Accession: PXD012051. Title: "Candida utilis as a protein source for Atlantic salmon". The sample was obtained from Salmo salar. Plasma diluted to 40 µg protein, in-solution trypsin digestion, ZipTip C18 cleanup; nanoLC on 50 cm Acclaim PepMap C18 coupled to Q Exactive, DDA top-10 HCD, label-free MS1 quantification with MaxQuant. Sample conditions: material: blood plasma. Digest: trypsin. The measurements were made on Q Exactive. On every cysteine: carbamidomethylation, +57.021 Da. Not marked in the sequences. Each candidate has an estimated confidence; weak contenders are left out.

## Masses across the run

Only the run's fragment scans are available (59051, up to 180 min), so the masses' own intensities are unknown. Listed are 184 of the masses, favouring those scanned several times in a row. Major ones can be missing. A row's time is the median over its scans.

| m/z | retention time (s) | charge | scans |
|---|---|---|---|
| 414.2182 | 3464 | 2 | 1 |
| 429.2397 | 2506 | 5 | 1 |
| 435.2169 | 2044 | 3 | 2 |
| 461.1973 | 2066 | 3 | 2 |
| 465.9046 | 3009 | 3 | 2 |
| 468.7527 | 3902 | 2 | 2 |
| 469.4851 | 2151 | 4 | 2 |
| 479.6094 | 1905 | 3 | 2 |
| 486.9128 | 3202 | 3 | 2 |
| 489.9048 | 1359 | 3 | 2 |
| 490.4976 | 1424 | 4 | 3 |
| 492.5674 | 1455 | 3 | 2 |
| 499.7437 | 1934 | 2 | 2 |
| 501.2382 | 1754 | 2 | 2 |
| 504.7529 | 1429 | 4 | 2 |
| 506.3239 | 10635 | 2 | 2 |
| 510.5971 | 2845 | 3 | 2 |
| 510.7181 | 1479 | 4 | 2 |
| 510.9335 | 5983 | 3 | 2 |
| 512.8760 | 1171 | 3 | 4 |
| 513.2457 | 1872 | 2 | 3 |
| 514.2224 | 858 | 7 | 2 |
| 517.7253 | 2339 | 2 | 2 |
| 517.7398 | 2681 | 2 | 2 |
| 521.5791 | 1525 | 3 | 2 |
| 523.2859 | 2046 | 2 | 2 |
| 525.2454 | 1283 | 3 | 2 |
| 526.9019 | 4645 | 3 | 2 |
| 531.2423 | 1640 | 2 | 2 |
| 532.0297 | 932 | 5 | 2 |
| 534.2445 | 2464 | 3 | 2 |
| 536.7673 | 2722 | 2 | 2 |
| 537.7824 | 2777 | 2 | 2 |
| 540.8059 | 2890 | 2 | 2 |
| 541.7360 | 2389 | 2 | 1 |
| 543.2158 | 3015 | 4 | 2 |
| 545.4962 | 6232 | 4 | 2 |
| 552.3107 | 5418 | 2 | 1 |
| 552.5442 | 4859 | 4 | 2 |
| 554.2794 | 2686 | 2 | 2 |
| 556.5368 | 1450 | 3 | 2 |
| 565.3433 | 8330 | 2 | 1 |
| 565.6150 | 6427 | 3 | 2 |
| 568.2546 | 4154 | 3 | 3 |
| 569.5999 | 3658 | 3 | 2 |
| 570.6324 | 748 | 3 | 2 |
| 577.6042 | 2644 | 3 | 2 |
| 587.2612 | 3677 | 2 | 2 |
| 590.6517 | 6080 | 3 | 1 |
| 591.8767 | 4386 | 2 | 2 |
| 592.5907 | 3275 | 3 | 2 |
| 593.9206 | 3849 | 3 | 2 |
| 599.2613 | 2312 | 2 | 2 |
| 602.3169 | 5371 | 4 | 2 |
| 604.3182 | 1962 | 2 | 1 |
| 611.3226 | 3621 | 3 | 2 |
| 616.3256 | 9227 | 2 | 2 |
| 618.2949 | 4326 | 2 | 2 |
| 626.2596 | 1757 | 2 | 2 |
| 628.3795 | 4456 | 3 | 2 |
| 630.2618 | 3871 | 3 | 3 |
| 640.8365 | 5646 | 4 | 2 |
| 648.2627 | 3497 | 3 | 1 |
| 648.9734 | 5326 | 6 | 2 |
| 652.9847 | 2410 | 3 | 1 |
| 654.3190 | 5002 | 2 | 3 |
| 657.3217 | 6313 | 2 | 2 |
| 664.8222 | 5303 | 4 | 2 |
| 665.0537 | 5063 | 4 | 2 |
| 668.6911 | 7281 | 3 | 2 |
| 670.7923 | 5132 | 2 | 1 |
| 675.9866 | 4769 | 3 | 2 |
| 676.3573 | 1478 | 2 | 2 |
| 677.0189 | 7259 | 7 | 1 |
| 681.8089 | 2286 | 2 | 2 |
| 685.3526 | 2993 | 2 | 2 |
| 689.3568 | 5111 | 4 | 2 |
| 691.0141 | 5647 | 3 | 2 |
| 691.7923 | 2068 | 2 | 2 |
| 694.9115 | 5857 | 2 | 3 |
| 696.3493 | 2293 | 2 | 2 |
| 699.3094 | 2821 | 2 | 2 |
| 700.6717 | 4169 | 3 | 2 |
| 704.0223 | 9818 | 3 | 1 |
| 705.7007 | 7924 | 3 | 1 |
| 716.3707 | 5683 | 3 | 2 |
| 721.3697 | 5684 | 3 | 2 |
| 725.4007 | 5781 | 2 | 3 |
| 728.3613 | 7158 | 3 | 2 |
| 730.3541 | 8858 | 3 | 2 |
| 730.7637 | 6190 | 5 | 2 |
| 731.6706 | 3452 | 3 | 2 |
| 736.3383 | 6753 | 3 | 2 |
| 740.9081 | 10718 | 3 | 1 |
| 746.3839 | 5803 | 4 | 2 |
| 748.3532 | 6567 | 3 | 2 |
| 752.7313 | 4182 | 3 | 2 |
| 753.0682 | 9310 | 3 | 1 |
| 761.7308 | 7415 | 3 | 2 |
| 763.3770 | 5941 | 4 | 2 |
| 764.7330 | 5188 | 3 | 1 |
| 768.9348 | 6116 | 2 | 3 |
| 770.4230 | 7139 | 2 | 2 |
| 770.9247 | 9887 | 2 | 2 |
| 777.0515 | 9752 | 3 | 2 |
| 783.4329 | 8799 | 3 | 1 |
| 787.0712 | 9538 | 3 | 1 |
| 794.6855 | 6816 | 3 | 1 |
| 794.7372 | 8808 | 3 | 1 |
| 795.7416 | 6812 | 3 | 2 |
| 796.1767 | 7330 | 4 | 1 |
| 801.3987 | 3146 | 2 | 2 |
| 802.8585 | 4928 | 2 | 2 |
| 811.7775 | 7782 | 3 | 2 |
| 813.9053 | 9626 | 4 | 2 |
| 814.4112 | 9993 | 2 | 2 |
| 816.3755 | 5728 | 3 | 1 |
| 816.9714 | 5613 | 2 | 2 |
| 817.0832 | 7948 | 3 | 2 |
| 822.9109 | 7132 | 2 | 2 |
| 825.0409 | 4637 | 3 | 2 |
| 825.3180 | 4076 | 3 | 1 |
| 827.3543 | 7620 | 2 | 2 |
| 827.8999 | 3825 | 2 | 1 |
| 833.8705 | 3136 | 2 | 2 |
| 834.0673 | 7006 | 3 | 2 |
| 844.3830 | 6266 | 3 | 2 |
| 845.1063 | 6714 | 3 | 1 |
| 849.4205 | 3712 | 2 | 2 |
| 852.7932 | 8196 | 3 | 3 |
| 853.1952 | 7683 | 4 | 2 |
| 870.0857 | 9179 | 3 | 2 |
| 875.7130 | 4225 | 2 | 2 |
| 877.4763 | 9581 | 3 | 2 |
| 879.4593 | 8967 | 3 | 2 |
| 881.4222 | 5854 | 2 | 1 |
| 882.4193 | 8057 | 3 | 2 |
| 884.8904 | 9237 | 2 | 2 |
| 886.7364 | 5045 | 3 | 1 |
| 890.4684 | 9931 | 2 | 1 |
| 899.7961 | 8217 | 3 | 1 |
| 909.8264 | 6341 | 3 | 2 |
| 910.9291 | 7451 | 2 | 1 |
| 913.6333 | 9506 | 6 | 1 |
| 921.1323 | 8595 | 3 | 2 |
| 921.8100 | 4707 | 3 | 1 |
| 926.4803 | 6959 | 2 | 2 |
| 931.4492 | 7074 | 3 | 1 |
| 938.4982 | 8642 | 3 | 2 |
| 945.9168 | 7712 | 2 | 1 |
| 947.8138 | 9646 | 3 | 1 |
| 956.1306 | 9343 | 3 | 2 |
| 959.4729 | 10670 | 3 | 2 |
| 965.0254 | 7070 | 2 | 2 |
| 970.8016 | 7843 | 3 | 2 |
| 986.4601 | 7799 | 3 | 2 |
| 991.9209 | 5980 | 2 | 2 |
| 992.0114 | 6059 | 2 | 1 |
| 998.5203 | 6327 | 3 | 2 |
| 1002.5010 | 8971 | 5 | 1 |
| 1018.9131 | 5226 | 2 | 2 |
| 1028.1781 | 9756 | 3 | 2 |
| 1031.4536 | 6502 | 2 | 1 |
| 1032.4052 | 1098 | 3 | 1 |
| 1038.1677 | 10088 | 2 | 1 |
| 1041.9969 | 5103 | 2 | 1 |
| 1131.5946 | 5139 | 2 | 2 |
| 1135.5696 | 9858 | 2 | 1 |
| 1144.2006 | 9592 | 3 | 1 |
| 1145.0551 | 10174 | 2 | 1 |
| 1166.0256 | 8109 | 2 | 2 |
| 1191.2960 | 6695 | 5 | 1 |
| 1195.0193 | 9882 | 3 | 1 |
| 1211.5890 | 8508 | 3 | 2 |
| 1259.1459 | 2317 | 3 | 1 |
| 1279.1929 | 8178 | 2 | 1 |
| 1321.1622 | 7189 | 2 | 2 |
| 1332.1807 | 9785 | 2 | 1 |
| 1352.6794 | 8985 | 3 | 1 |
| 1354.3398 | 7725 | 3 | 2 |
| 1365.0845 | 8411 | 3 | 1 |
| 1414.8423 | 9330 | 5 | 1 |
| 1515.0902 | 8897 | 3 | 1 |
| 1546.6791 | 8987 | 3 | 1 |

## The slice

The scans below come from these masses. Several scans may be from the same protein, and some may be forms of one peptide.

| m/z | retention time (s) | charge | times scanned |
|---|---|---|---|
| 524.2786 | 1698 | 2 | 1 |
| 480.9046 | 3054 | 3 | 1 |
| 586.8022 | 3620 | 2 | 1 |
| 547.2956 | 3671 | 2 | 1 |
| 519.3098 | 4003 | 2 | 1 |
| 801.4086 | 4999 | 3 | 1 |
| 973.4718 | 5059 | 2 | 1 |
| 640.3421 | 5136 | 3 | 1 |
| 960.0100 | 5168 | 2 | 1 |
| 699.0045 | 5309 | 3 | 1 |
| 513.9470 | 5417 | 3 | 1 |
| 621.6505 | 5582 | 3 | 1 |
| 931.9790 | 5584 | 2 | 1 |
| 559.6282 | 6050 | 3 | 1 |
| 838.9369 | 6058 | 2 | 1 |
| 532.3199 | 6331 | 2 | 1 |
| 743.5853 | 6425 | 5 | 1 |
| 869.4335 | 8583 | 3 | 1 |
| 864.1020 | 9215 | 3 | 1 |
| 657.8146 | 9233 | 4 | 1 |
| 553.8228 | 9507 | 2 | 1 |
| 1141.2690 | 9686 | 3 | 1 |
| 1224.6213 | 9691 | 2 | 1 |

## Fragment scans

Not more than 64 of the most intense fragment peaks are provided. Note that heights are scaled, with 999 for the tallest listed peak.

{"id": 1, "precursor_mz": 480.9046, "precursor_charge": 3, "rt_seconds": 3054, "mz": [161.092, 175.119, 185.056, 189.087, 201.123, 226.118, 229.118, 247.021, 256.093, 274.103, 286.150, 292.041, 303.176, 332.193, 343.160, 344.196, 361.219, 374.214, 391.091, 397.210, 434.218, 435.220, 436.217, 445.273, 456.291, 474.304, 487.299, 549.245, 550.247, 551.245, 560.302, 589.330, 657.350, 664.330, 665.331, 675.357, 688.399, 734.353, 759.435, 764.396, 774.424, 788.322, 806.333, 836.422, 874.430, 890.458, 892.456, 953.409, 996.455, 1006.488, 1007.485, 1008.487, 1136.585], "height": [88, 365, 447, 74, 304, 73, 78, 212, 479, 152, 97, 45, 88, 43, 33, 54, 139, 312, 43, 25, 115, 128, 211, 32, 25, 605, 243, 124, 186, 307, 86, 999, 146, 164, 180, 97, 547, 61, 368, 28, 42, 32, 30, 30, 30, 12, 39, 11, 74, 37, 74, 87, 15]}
Matched peaks: y1 175.119 | a2 201.123 | b2 229.118 | y2-NH3 286.150 | y2 303.176 | y3 374.214 | y4 487.299 | b7-H2O 788.322 | b7 806.333 | y7 836.422 | b8 953.409 | y8 996.455
Likeliest peptide: DLSKCDSFIAQR selected as M+1, 0.99
Protein: Apolipoprotein B-100 (LOC106571178, A0A1S3M854)

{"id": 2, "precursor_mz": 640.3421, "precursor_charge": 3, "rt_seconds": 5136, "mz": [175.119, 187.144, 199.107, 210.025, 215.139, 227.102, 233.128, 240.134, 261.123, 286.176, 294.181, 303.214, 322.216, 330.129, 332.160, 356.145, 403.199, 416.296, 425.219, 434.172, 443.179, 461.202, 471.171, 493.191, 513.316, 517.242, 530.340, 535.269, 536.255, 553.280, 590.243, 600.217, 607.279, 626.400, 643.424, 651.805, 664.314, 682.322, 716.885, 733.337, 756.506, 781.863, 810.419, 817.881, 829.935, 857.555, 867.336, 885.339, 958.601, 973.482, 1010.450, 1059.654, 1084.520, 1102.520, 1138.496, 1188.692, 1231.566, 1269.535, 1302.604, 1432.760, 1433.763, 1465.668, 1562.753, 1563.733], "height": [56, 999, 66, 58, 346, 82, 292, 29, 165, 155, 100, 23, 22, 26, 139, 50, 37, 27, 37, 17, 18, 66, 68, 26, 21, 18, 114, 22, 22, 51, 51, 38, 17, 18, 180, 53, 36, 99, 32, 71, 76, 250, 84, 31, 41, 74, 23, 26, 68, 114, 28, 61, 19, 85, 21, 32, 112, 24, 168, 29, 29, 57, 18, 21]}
Matched peaks: y1 175.119 | y2 303.214 | y5²⁺ 322.216 | y3 416.296 | y4-NH3 513.316 | y4 530.340 | y5-NH3 626.400 | y5 643.424 | y12²⁺ 716.885 | y6 756.506 | y14²⁺ 829.935 | y7 857.555 | y8 958.601 | y9 1059.654 | y10 1188.692 | y12 1432.760 | y12 iso1 1433.763
Likeliest peptide: LFPEEDETTTILNIKR, 0.99
Protein: Apolipoprotein B-100 (LOC106571178, A0A1S3M854)
Probably co-isolated: TLAAPYAEEYKEQMFK (3+), giving b2 215.139 | b3 286.176 | y2 294.181 | y3 425.219 | y4 553.280 | y5 682.322 | y6 810.419 | y7 973.482 | y8 1102.520 | y9 1231.566 | y10 1302.604 | y11 1465.668

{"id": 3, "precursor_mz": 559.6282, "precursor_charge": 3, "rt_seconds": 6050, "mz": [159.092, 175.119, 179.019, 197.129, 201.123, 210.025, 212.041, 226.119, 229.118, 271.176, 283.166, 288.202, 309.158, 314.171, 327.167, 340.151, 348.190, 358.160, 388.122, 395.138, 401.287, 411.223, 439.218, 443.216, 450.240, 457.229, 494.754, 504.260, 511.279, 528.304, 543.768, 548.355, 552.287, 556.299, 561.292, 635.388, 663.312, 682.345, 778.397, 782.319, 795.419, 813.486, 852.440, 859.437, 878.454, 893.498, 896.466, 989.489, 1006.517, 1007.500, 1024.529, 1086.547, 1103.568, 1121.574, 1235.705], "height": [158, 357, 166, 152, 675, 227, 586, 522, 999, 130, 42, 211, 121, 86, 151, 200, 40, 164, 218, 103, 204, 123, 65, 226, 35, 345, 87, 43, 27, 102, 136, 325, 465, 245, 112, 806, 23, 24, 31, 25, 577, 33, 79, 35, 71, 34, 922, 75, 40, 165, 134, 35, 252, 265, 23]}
Matched peaks: y1 175.119 | internal VP 197.129 | a2 201.123 | internal PQ 226.119 | b2 229.118 | y2-NH3 271.176 | y2 288.202 | internal PQT-H2O 309.158 | internal PQT 327.167 | internal EID-H2O 340.151 | internal SFI 348.190 | internal EID 358.160 | internal CSF 395.138 | y3 401.287 | b4-H2O 439.218 | b4 457.229 | a5 528.304 | y4 548.355 | y9-H2O²⁺ 552.287 | b5 556.299 | y9²⁺ 561.292 | y5 635.388 | y6-NH3 778.397 | y6 795.419 | y7-H2O 878.454 | y7 896.466 | y8-H2O 1006.517 | y8-NH3 1007.500 | y8 1024.529 | y9-H2O 1103.568 | y9 1121.574
Likeliest peptide: VEIDVPQTCSFILR, 0.99
Protein: Apolipoprotein B-100 (LOC106571178, A0A1S3M854)

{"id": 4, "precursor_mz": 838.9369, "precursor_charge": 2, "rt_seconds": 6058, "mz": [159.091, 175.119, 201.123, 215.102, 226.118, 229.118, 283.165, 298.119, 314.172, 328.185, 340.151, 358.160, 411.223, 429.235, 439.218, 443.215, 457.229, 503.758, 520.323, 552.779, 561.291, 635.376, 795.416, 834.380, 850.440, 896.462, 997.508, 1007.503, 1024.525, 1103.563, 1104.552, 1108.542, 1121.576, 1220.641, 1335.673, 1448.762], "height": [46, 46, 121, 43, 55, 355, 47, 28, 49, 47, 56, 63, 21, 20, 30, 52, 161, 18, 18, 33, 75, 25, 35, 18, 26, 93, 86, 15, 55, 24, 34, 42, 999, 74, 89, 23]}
The same neutral mass as scan 3, in a different charge state and at about the same time. Shared peaks include that scan's b2, b4, y1, y6, y7, y8, y9 and y9²⁺.
Matched peaks: y1 175.119 | a2 201.123 | internal DV 215.102 | internal PQ 226.118 | b2 229.118 | internal IDV 328.185 | internal EID-H2O 340.151 | internal EID 358.160 | a4 429.235 | b4-H2O 439.218 | b4 457.229 | y8-H2O²⁺ 503.758 | y9-NH3²⁺ 552.779 | y9²⁺ 561.291 | y6 795.416 | y7 896.462 | y8-NH3 1007.503 | y8 1024.525 | y9-H2O 1103.563 | y9-NH3 1104.552 | y9 1121.576 | y10 1220.641 | y11 1335.673 | y12 1448.762
Likeliest peptide: VEIDVPQTCSFILR, 0.99
Protein: Apolipoprotein B-100 (LOC106571178, A0A1S3M854)

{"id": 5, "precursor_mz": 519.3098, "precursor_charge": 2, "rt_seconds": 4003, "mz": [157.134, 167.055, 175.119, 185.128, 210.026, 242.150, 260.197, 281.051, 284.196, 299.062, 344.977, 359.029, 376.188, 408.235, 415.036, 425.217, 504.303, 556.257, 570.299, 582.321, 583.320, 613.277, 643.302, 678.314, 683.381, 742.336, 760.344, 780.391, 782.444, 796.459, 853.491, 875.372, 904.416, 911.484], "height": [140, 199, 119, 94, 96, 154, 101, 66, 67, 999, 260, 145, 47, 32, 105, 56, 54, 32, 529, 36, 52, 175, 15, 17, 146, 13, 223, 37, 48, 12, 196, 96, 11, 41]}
Matched peaks: a2 157.134 | y1 175.119 | b2 185.128 | b3 242.150 | internal LGL 284.196 | y5 570.299 | y6 683.381 | y8 853.491
Likeliest peptide: ALGLLPNPSR, 0.99
Protein: Apolipoprotein B-100 (LOC106571178, A0A1S3M854)

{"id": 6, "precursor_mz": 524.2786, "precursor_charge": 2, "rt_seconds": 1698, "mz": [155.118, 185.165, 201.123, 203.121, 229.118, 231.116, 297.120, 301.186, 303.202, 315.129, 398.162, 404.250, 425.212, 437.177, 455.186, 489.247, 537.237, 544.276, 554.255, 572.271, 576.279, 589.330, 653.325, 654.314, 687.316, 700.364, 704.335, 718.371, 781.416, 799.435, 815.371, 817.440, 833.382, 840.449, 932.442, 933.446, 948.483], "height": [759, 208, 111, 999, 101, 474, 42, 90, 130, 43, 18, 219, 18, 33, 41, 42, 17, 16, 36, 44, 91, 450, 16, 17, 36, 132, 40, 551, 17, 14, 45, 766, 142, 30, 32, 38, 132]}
Matched peaks: internal VE-CO 201.123 | a2 203.121 | internal VE 229.118 | b2 231.116 | internal EGQ-H2O 297.120 | y3 303.202 | internal EGQ 315.129 | y4 404.250 | y6 589.330 | y7-H2O 700.364 | y7 718.371 | y8-H2O 799.435 | y8 817.440 | y9 948.483
Likeliest peptide: VMVEGQTGVK, 0.99
Protein: Apolipoprotein B-100 (LOC106571178, A0A1S3M854)

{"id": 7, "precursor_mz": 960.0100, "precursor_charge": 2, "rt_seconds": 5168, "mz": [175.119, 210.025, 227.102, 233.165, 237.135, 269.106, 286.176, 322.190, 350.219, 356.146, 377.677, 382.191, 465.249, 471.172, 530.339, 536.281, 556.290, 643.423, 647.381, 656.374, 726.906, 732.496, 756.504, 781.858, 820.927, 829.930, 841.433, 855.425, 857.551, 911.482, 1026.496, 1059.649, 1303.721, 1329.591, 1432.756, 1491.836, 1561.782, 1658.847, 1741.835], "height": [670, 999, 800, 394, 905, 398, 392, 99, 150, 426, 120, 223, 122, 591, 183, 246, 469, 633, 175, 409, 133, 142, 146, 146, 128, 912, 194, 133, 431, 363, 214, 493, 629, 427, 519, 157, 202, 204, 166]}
Same neutral mass as scan 2, in a different charge state. Recurring here: that scan's y1, y4, y5, y6, y7, y9, y12 and y14²⁺.
Matched peaks: y1 175.119 | a2 233.165 | internal PEE 356.146 | internal PEED 471.172 | y4 530.339 | y5 643.423 | y6 756.504 | y14-H2O²⁺ 820.927 | y14²⁺ 829.930 | y7 857.551 | y9 1059.649 | y11 1303.721 | y12 1432.756 | y14 1658.847
Likeliest peptide: LFPEEDETTTILNIKR, 0.99
Protein: Apolipoprotein B-100 (LOC106571178, A0A1S3M854)

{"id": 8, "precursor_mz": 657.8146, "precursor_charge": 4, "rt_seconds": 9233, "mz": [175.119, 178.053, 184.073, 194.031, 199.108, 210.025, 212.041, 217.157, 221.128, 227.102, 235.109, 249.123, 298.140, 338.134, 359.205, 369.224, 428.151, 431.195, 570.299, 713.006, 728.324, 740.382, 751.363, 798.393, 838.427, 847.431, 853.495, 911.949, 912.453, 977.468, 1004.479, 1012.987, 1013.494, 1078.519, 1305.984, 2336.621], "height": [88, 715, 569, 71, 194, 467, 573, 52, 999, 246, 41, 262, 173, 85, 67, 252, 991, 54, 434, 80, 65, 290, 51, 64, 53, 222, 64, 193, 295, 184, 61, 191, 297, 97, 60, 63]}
Matched peaks: y1 175.119 | a2 221.128 | b2 249.123 | internal PEA 298.140 | y3 359.205 | internal AMEV 431.195 | y5 570.299 | y16-H2O²⁺ 838.427 | y16²⁺ 847.431 | y8 853.495 | y17²⁺ 911.949 | y17²⁺ iso1 912.453 | y18²⁺ 977.468 | y19-NH3²⁺ 1004.479 | y19²⁺ 1012.987 | y19²⁺ iso1 1013.494
Likeliest peptide: TFEPEAMEVDAAVYALGLLPNPSR and a calcium ion in place of two protons (+37.947 Da), position not fixed by the fragments, 0.40
Protein: Apolipoprotein B-100 (LOC106571178, A0A1S3M854), if the peptide is right

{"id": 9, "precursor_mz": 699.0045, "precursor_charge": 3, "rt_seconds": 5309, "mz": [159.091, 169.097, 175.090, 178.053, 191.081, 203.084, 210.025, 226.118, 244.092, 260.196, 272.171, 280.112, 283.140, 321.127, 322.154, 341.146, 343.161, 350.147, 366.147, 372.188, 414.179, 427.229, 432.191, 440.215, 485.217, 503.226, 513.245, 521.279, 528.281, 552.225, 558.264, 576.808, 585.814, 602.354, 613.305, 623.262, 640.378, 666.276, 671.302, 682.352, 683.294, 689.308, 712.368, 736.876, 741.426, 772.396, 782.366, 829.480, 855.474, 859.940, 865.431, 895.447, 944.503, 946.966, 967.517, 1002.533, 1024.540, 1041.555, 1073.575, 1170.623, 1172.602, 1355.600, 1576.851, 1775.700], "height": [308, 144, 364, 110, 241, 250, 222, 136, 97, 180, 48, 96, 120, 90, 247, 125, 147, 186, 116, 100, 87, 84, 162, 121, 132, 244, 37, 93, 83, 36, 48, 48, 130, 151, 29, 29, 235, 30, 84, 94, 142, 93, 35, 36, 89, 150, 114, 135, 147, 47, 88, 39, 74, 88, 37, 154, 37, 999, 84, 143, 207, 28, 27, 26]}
Matched peaks: W immonium 159.091 | a2 175.090 | b2 203.084 | internal DQ 244.092 | y2 260.196 | internal YW-CO 322.154 | internal PDQ 341.146 | internal DQV 343.161 | internal YW 350.147 | b3 366.147 | internal AGDK 372.188 | internal GDKM 432.191 | internal PDQV 440.215 | y9²⁺ 521.279 | b4 552.225 | y5 602.354 | b5 623.262 | internal PDQVNE 683.294 | y13²⁺ 736.876 | y14²⁺ 772.396 | y7 829.480 | y15²⁺ 865.431 | y8 944.503 | y16²⁺ 946.966 | y9-NH3 1024.540 | y9 1041.555 | y10 1172.602
Likeliest peptide: AMYWAGDKMPDQVNEVLK, 0.99
Protein: Apolipoprotein B-100 (LOC106571178, A0A1S3M854)

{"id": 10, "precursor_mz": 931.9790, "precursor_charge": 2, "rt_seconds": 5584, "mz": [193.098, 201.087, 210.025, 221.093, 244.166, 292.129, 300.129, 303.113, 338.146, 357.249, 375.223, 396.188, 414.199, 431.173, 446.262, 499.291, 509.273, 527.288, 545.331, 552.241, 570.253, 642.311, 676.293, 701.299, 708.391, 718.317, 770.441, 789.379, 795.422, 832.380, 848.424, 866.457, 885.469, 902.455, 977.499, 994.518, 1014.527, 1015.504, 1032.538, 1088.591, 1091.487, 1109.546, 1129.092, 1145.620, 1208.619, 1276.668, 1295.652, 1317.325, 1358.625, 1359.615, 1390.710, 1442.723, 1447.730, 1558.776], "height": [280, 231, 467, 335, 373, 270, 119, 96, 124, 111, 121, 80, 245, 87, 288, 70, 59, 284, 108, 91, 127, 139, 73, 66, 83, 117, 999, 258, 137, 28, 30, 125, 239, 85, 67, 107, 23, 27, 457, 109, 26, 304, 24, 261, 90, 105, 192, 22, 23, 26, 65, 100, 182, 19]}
Matched peaks: y2 244.166 | internal QGN 300.129 | internal GNM 303.113 | y3 357.249 | internal PTSQ 414.199 | internal QGNM 431.173 | b6-NH3 570.253 | b7-NH3 701.299 | b7 718.317 | y7 770.441 | y8 885.469 | y9-H2O 1014.527 | y9-NH3 1015.504 | y9 1032.538 | y10 1145.620 | y11 1276.668 | y12 1390.710 | y13 1447.730 | y14-NH3 1558.776
Likeliest peptide: TSVQGNMIFDPTSQLPK, 0.90
Protein: Apolipoprotein B-100 (LOC106571178, A0A1S3M854)

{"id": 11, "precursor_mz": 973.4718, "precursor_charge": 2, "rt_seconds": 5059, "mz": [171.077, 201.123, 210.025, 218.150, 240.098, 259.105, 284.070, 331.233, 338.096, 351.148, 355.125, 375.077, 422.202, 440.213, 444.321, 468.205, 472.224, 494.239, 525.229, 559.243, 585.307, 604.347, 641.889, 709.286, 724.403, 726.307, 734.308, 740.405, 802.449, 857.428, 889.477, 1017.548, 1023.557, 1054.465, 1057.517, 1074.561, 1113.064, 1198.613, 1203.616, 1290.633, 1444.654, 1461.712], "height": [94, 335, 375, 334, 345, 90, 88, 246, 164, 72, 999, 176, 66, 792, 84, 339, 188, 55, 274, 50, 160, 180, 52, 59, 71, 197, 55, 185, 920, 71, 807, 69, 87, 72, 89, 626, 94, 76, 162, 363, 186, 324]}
Matched peaks: y2-NH3 201.123 | y2 218.150 | b2-NH3 240.098 | internal GNS 259.105 | y3 331.233 | b3-NH3 355.125 | y4 444.321 | b4-NH3 468.205 | internal PTCL 472.224 | b5-NH3 525.229 | internal PTCLL 585.307 | y5 604.347 | b7-NH3 726.307 | y7 802.449 | y8 889.477 | y9 1017.548 | y10-NH3 1057.517 | y10 1074.561 | y11 1203.616 | y12 1290.633 | y14-NH3 1444.654 | y14 1461.712
Likeliest peptide: QQDIGNSEGQSPTCLLAK, 0.99
Protein: Apolipoprotein B-100 (LOC106571178, A0A1S3M854)

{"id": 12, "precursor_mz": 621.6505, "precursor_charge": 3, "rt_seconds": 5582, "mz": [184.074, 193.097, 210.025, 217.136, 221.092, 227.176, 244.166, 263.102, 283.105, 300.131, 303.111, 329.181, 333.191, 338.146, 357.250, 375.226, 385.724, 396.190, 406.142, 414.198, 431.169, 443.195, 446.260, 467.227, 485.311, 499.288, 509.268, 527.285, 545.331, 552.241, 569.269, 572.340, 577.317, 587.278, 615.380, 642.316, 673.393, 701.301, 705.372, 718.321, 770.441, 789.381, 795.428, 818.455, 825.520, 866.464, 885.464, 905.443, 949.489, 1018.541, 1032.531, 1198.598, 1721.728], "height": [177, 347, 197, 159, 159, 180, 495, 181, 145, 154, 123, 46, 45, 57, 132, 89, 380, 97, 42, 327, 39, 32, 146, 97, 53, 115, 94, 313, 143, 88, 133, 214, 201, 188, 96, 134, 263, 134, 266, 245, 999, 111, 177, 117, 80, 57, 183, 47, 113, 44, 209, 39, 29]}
The same neutral mass as scan 10, in a different charge state and at about the same time. Shared peaks include scan 10's b7, y2, y3, y7, y8 and y9.
Matched peaks: y2 244.166 | internal FD 263.102 | internal QGN 300.131 | internal GNM 303.111 | internal SQL 329.181 | y3 357.250 | y7²⁺ 385.724 | internal PTSQ 414.198 | internal QGNM 431.169 | y4 485.311 | internal PTSQL 527.285 | b6-H2O 569.269 | y5 572.340 | b6 587.278 | y6 673.393 | b7-NH3 701.301 | b7 718.321 | y7 770.441 | y8 885.464 | y9 1032.531
Likeliest peptide: TSVQGNMIFDPTSQLPK, 0.99
Protein: Apolipoprotein B-100 (LOC106571178, A0A1S3M854)
Probably co-isolated: GYAEFSVDQASYVALDK (3+), giving b2 221.092 | y3 375.226 | y4 446.260 | y5 545.331 | y7 795.428 | y8 866.464

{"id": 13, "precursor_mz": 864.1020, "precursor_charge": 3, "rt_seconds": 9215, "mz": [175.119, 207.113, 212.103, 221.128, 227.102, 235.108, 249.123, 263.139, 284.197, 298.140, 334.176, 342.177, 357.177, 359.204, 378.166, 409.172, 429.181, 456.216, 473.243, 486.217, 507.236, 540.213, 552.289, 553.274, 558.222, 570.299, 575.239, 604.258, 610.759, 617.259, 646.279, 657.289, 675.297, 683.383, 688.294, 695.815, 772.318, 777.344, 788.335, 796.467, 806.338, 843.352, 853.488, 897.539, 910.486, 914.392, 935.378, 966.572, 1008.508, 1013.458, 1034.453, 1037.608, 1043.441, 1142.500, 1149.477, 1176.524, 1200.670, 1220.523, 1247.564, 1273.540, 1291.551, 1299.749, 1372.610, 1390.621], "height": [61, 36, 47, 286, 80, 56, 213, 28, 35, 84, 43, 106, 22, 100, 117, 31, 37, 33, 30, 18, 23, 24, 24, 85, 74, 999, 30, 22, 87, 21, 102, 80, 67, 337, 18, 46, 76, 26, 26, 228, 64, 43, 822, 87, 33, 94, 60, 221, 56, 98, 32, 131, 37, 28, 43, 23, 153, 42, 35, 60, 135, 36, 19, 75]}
Against scan 5, the neutral mass is about 1552.68 Da heavier. The peaks in common include scan 5's y1, y5, y6 and y8.
Matched peaks: y1 175.119 | internal YA-CO 207.113 | internal PN 212.103 | a2 221.128 | internal EP 227.102 | internal YA 235.108 | b2 249.123 | internal VY 263.139 | internal LGL 284.197 | internal PEA 298.140 | internal AVY 334.176 | y3-NH3 342.177 | internal VDAA 357.177 | y3 359.204 | b3 378.166 | internal PEAM 429.181 | y4-NH3 456.216 | y4 473.243 | y5-H2O 552.289 | y5-NH3 553.274 | internal PEAME 558.222 | y5 570.299 | b5 604.258 | b6-H2O 657.289 | b6 675.297 | y6 683.383 | b7-H2O 788.335 | y7 796.467 | b7 806.338 | y8 853.488 | b8 935.378 | y9 966.572 | b9 1034.453 | y10 1037.608 | b10 1149.477 | y11 1200.670 | b11 1220.523 | b12-H2O 1273.540 | b12 1291.551 | y12 1299.749 | b13-H2O 1372.610 | b13 1390.621
Likeliest peptide: TFEPEAMEVDAAVYALGLLPNPSR, 0.99
Protein: Apolipoprotein B-100 (LOC106571178, A0A1S3M854)

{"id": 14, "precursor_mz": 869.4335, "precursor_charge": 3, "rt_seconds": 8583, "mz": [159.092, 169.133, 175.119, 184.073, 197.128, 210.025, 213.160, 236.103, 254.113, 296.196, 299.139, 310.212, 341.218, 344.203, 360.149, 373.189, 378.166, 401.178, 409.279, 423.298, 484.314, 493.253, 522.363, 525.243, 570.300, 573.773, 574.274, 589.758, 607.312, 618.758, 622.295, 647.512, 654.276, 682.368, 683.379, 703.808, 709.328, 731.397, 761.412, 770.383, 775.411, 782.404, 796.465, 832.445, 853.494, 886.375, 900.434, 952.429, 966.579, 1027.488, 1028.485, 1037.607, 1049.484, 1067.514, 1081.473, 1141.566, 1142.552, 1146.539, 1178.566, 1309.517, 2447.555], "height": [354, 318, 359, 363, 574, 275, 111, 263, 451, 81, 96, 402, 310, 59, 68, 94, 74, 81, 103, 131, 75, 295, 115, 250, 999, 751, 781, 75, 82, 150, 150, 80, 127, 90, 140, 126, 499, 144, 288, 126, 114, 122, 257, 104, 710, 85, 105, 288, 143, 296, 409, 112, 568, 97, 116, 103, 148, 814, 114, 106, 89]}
Relative to scan 13, this peptide measures about 15.99 Da heavier. Recurring here: that scan's b3, y1, y5, y6, y7, y8, y9 and y10.
Matched peaks: y1 175.119 | b3-H2O 360.149 | b3 378.166 | y5 570.300 | y6 683.379 | y7 796.465 | y8 853.494 | y9 966.579 | y10 1037.607
Likeliest peptide: TFEPEAM[+15.9949]EVDAAVYALGLLPNPSR, 0.90
Protein: Apolipoprotein B-100 (LOC106571178, A0A1S3M854)

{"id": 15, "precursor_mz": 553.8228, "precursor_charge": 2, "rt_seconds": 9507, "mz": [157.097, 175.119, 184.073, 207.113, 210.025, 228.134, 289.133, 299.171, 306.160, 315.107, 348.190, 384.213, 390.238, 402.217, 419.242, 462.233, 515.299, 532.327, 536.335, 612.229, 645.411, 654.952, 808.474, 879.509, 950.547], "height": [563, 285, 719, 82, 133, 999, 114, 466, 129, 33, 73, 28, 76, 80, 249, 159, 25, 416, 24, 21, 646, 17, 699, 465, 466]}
Matched peaks: b1 157.097 | y1 175.119 | b2 228.134 | y2-NH3 289.133 | b3 299.171 | y2 306.160 | internal AYL 348.190 | internal YLI 390.238 | y3-NH3 402.217 | y3 419.242 | b4 462.233 | y4-NH3 515.299 | y4 532.327 | y5 645.411 | y6 808.474 | y7 879.509 | y8 950.547
Likeliest peptide: [+43.0058]-LAAYLILMR, 0.90
Protein: Apolipoprotein B-100 (LOC106571178, A0A1S3M854)

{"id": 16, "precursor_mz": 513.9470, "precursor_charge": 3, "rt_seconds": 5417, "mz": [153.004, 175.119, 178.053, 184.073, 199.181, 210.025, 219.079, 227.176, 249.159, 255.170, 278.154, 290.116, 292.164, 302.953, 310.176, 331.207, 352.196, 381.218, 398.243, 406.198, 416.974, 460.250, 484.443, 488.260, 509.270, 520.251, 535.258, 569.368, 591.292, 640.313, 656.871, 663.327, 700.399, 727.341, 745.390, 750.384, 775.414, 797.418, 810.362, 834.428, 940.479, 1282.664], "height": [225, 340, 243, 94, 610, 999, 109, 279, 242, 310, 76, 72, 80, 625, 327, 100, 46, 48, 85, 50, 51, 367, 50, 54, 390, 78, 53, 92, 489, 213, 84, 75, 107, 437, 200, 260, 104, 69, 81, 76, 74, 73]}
Matched peaks: a2 199.181 | b2 227.176 | internal SMA 290.116 | y2-H2O 292.164 | y2 310.176 | b7-H2O²⁺ 398.243 | y4 509.270 | b5 569.368 | y5 640.313 | b6 700.399 | y6 727.341
Likeliest peptide: LLVKDMLSMAQYK, 0.99
Protein: Apolipoprotein B-100 (LOC106571178, A0A1S3M854)

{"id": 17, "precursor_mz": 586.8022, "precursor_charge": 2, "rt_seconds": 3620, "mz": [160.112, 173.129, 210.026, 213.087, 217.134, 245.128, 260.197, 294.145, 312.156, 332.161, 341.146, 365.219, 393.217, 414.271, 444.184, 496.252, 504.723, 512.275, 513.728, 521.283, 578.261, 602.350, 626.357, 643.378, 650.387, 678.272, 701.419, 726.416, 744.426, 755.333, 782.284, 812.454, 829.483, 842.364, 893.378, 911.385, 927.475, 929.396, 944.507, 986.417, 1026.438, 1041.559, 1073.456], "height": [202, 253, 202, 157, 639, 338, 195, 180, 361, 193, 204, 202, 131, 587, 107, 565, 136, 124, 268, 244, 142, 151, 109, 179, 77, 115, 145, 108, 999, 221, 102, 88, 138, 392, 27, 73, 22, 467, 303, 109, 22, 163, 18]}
Compared with scan 9, the neutral mass is about 922.40 Da lighter. Shared peaks include that scan's y2, y5, y7, y8, y9 and y9²⁺.
Matched peaks: y2 260.197 | y9-H2O²⁺ 512.275 | y9²⁺ 521.283 | y5 602.350 | y6 701.419 | y7-NH3 812.454 | y7 829.483 | y8-NH3 927.475 | y8 944.507 | y9 1041.559
Likeliest peptide: MPDQVNEVLK, 0.99
Protein: Apolipoprotein B-100 (LOC106571178, A0A1S3M854)

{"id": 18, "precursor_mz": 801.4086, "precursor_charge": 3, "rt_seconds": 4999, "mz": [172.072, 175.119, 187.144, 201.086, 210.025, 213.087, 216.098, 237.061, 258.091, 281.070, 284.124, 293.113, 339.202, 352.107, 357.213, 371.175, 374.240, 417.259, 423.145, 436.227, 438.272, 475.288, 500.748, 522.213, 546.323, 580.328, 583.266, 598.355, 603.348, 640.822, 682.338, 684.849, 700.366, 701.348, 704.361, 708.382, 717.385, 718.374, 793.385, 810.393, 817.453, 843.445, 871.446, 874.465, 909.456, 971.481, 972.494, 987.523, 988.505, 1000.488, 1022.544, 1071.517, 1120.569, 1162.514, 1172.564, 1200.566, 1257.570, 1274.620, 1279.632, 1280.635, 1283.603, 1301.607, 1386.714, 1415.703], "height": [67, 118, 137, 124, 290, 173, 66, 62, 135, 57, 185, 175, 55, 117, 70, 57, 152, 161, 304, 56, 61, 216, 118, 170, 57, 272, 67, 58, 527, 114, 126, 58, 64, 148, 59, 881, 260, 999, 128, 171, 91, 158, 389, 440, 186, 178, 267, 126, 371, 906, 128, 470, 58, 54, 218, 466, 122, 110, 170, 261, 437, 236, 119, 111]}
Matched peaks: internal NG 172.072 | internal EA 201.086 | internal TN 216.098 | internal YE 293.113 | y3-NH3 357.213 | y3 374.240 | b3 417.259 | b6²⁺ 436.227 | y4 475.288 | b7²⁺ 500.748 | y5 546.323 | b4 580.328 | y6 603.348 | y7-H2O 700.366 | y7-NH3 701.348 | b5 708.382 | y7 718.374 | b13²⁺ 793.385 | a6 843.445 | b6 871.446 | y9 874.465 | y10-NH3 971.481 | a7 972.494 | y10 988.505 | b7 1000.488 | b8 1071.517 | b9 1200.566 | b10-H2O 1283.603 | b10 1301.607
Likeliest peptide: RFLYQYEAETLNGVN[+0.9840]GATNLK, 0.98
Protein: Apolipoprotein B-100 (LOC106571178, A0A1S3M854)

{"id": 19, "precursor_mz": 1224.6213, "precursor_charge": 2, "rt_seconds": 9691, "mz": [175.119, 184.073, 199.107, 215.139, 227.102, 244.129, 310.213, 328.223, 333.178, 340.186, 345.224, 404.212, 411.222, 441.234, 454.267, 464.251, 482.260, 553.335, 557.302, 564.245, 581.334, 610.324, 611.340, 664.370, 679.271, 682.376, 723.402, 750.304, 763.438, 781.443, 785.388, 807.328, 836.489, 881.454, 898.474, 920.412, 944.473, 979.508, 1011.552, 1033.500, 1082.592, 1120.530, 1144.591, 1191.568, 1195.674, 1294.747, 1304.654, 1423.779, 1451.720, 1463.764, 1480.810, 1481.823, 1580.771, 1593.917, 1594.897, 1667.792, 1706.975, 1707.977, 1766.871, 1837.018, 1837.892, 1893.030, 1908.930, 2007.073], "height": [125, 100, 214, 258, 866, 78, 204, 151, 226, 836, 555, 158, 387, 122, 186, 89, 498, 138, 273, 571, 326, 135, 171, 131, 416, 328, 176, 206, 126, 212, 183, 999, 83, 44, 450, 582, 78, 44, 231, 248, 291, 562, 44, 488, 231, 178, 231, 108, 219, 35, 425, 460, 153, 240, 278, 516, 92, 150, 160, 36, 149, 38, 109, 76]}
Matched peaks: internal TP 199.107 | internal PE 227.102 | y3 333.178 | internal PEI 340.186 | y4 404.212 | internal PEIA 411.222 | internal TPEI 441.234 | internal PEIAA 482.260 | y5 564.245 | b6 611.340 | b7-H2O 664.370 | y6 679.271 | b7 682.376 | y7 750.304 | b8-H2O 763.438 | b8 781.443 | y8 807.328 | y9 920.412 | b10-H2O 979.508 | y10 1033.500 | y11 1120.530 | b11 1144.591 | y12 1191.568 | y13 1304.654 | y14 1451.720 | y15 1580.771 | y16 1667.792 | y17 1766.871 | y18 1837.892 | y19 1908.930
Likeliest peptide: VTPEIAAVSEFLASLLGADCAGEK, 0.99
Protein: Apolipoprotein B-100 (LOC106571178, A0A1S3M854)

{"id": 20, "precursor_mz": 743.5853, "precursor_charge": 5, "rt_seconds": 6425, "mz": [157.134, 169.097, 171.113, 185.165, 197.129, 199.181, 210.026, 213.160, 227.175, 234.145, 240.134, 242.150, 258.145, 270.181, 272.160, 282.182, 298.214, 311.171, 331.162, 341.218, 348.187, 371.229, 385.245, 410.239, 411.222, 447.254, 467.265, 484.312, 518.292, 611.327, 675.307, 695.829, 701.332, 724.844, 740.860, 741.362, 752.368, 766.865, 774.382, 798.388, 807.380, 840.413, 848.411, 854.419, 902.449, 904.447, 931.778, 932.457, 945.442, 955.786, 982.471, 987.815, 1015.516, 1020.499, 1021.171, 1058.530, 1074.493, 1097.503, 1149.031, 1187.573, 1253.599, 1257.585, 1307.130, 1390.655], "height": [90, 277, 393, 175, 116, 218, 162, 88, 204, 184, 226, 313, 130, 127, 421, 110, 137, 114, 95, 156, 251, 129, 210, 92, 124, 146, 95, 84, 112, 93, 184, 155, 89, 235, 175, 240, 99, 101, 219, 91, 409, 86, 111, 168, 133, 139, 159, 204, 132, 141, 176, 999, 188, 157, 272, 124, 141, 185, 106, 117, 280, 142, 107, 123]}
Matched peaks: b2 171.113 | y2 234.145 | internal VSA-H2O 240.134 | internal VSA 258.145 | b3 270.181 | internal SAL 272.160 | internal PAL 282.182 | internal ALI 298.214 | y3-NH3 331.162 | y3 348.187 | internal IVSA 371.229 | internal SALI 385.245 | b5-H2O 410.239 | internal PALE 411.222 | y4 447.254 | y5 518.292 | y13²⁺ 695.829 | y14²⁺ 752.368 | y28³⁺ 1020.499 | y10 1097.503 | y12 1253.599 | y13 1390.655
Likeliest peptide: GIVSALIVPALEEEKNKDMATLHGVCGTNFAVNSK selected as M+1, 0.65 or GIVSALIVPALEEEKN[+0.9840]KDMATLHGVCGTNFAVNSK, 0.20
The extra dalton could be deamidation or an isotope peak.
Protein: Apolipoprotein B-100 (LOC106571178, A0A1S3M854)

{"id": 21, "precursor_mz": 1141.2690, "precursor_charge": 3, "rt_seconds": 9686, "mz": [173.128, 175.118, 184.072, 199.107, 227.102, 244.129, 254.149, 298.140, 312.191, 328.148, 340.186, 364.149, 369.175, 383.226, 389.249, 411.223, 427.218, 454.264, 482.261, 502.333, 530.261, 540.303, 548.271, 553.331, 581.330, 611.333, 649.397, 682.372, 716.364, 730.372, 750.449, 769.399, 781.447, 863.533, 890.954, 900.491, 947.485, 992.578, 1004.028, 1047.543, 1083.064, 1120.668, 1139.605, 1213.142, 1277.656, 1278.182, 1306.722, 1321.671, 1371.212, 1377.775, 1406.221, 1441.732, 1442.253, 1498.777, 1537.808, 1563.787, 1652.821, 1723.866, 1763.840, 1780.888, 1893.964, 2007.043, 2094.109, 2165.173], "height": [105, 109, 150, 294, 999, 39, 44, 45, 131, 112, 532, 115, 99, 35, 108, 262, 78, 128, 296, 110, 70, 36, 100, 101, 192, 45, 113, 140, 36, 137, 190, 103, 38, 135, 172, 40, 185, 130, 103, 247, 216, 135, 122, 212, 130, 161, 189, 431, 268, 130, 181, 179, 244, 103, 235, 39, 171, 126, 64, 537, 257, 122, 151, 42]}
Relative to scan 19, the neutral mass is about 973.56 Da heavier. Shared peaks include that scan's b6, b7 and b8. Moved by the same mass: that scan's y3 to 1306.722 (y11 here), y4 to 1377.775 (y12 here), y5 to 1537.808 (y13 here), y6 to 1652.821 (y14 here), y7 to 1723.866 (y15 here).
Matched peaks: a2 173.128 | y1 175.118 | internal TP 199.107 | internal PE 227.102 | internal TPE 328.148 | internal PEI 340.186 | internal SEF 364.149 | y3 389.249 | internal PEIA 411.223 | b4 427.218 | internal PEIAA 482.261 | y4 502.333 | b5 540.303 | internal PEIAAV 581.330 | b6 611.333 | y5 649.397 | b7 682.372 | y6 750.449 | y13²⁺ 769.399 | b8 781.447 | y7 863.533 | y16²⁺ 890.954 | y17²⁺ 947.485 | y8 992.578 | y18²⁺ 1004.028 | y19²⁺ 1047.543 | y20²⁺ 1083.064 | y9 1120.668 | y21²⁺ 1139.605 | y22²⁺ 1213.142 | y23²⁺ 1277.656 | y11 1306.722 | y12 1377.775 | y26²⁺ 1406.221 | y27²⁺ 1441.732 | y13 1537.808 | y14 1652.821 | y15 1723.866 | y16-NH3 1763.840 | y16 1780.888 | y17 1893.964 | y18 2007.043 | y19 2094.109
Likeliest peptide: VTPEIAAVSEFLASLLGADCAGEKELTFLTLR, 0.99
Protein: Apolipoprotein B-100 (LOC106571178, A0A1S3M854)

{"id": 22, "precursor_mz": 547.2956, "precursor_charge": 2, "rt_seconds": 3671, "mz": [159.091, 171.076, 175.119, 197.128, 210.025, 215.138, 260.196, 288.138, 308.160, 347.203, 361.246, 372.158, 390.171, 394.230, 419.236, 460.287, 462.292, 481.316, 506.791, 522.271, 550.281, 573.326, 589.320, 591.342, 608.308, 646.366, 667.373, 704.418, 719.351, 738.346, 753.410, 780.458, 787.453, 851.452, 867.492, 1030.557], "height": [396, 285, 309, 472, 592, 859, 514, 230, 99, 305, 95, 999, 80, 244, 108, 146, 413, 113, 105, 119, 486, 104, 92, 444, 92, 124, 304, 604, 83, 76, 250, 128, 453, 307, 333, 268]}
Matched peaks: a2 215.138 | y2 260.196 | y3 361.246 | b3-H2O 372.158 | b3 390.171 | y4 462.292 | y5-H2O 573.326 | y5 591.342 | y6 704.418 | y7-CH4SO 787.453 | y7 851.452
Likeliest peptide: EIM[+15.9949]LETTLK, 0.99
Protein: Apolipoprotein B-100 (LOC106571178, A0A1S3M854)

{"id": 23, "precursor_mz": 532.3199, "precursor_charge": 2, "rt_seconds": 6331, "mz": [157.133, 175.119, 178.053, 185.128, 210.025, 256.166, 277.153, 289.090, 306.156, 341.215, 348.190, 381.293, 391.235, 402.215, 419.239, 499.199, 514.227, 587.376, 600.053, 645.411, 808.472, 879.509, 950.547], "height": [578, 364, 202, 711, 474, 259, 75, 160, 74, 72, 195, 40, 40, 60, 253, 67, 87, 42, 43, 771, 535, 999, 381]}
Relative to scan 15, the neutral mass is about 43.01 Da lighter. The peaks in common include that scan's y1, y2, y3, y5, y6, y7 and y8. Shifted by that mass: that scan's b2 to 185.128, b3 to 256.166.
Matched peaks: a2 157.133 | y1 175.119 | b2 185.128 | b3 256.166 | internal YL 277.153 | y2 306.156 | internal AYL 348.190 | y3-NH3 402.215 | y3 419.239 | y5 645.411 | y6 808.472 | y7 879.509 | y8 950.547
Likeliest peptide: LAAYLILMR, 0.99
Protein: Apolipoprotein B-100 (LOC106571178, A0A1S3M854)

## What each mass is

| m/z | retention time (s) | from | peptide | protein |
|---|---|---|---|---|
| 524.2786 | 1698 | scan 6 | VMVEGQTGVK | Apolipoprotein B-100 (A0A1S3M854) |
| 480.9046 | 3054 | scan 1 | DLSKCDSFIAQR selected as M+1 | Apolipoprotein B-100 (A0A1S3M854) |
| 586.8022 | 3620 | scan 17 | MPDQVNEVLK | Apolipoprotein B-100 (A0A1S3M854) |
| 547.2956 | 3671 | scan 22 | EIM[+15.9949]LETTLK | Apolipoprotein B-100 (A0A1S3M854) |
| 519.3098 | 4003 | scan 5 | ALGLLPNPSR | Apolipoprotein B-100 (A0A1S3M854) |
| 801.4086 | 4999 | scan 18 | RFLYQYEAETLNGVN[+0.9840]GATNLK | Apolipoprotein B-100 (A0A1S3M854) |
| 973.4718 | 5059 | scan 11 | QQDIGNSEGQSPTCLLAK | Apolipoprotein B-100 (A0A1S3M854) |
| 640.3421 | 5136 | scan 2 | LFPEEDETTTILNIKR | Apolipoprotein B-100 (A0A1S3M854) |
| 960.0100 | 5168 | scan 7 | LFPEEDETTTILNIKR | Apolipoprotein B-100 (A0A1S3M854) |
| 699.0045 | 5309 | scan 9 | AMYWAGDKMPDQVNEVLK | Apolipoprotein B-100 (A0A1S3M854) |
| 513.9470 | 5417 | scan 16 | LLVKDMLSMAQYK | Apolipoprotein B-100 (A0A1S3M854) |
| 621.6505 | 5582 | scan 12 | TSVQGNMIFDPTSQLPK | Apolipoprotein B-100 (A0A1S3M854) |
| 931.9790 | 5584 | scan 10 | TSVQGNMIFDPTSQLPK | Apolipoprotein B-100 (A0A1S3M854) |
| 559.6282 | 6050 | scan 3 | VEIDVPQTCSFILR | Apolipoprotein B-100 (A0A1S3M854) |
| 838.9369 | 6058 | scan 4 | VEIDVPQTCSFILR | Apolipoprotein B-100 (A0A1S3M854) |
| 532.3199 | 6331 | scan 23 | LAAYLILMR | Apolipoprotein B-100 (A0A1S3M854) |
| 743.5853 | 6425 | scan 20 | GIVSALIVPALEEEKNKDMATLHGVCGTNFAVNSK selected as M+1 (uncertain) | Apolipoprotein B-100 (A0A1S3M854) |
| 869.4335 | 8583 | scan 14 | TFEPEAM[+15.9949]EVDAAVYALGLLPNPSR | Apolipoprotein B-100 (A0A1S3M854) |
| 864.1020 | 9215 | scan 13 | TFEPEAMEVDAAVYALGLLPNPSR | Apolipoprotein B-100 (A0A1S3M854) |
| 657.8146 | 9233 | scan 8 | TFEPEAMEVDAAVYALGLLPNPSR + a calcium ion in place of two protons (+37.947 Da) (site open) (only a guess) | Apolipoprotein B-100 (A0A1S3M854), if the peptide is right |
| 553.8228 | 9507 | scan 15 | [+43.0058]-LAAYLILMR | Apolipoprotein B-100 (A0A1S3M854) |
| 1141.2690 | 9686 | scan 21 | VTPEIAAVSEFLASLLGADCAGEKELTFLTLR | Apolipoprotein B-100 (A0A1S3M854) |
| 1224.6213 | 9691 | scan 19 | VTPEIAAVSEFLASLLGADCAGEK | Apolipoprotein B-100 (A0A1S3M854) |

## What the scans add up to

- Scans 1, 2, 3, 4, 5, 6, 7, 9, 10, 11, 12, 13, 14, 15, 16, 17, 18, 19, 20, 21, 22 and 23: 17 peptides of Apolipoprotein B-100 (LOC106571178, A0A1S3M854). These scans cover residues 19-36, 43-63, 72-85, 125-185, 197-208, 390-426, 449-480, 549-557, 649-674 and 713-730 of its 3313 residues. Scan 8 may belong here too.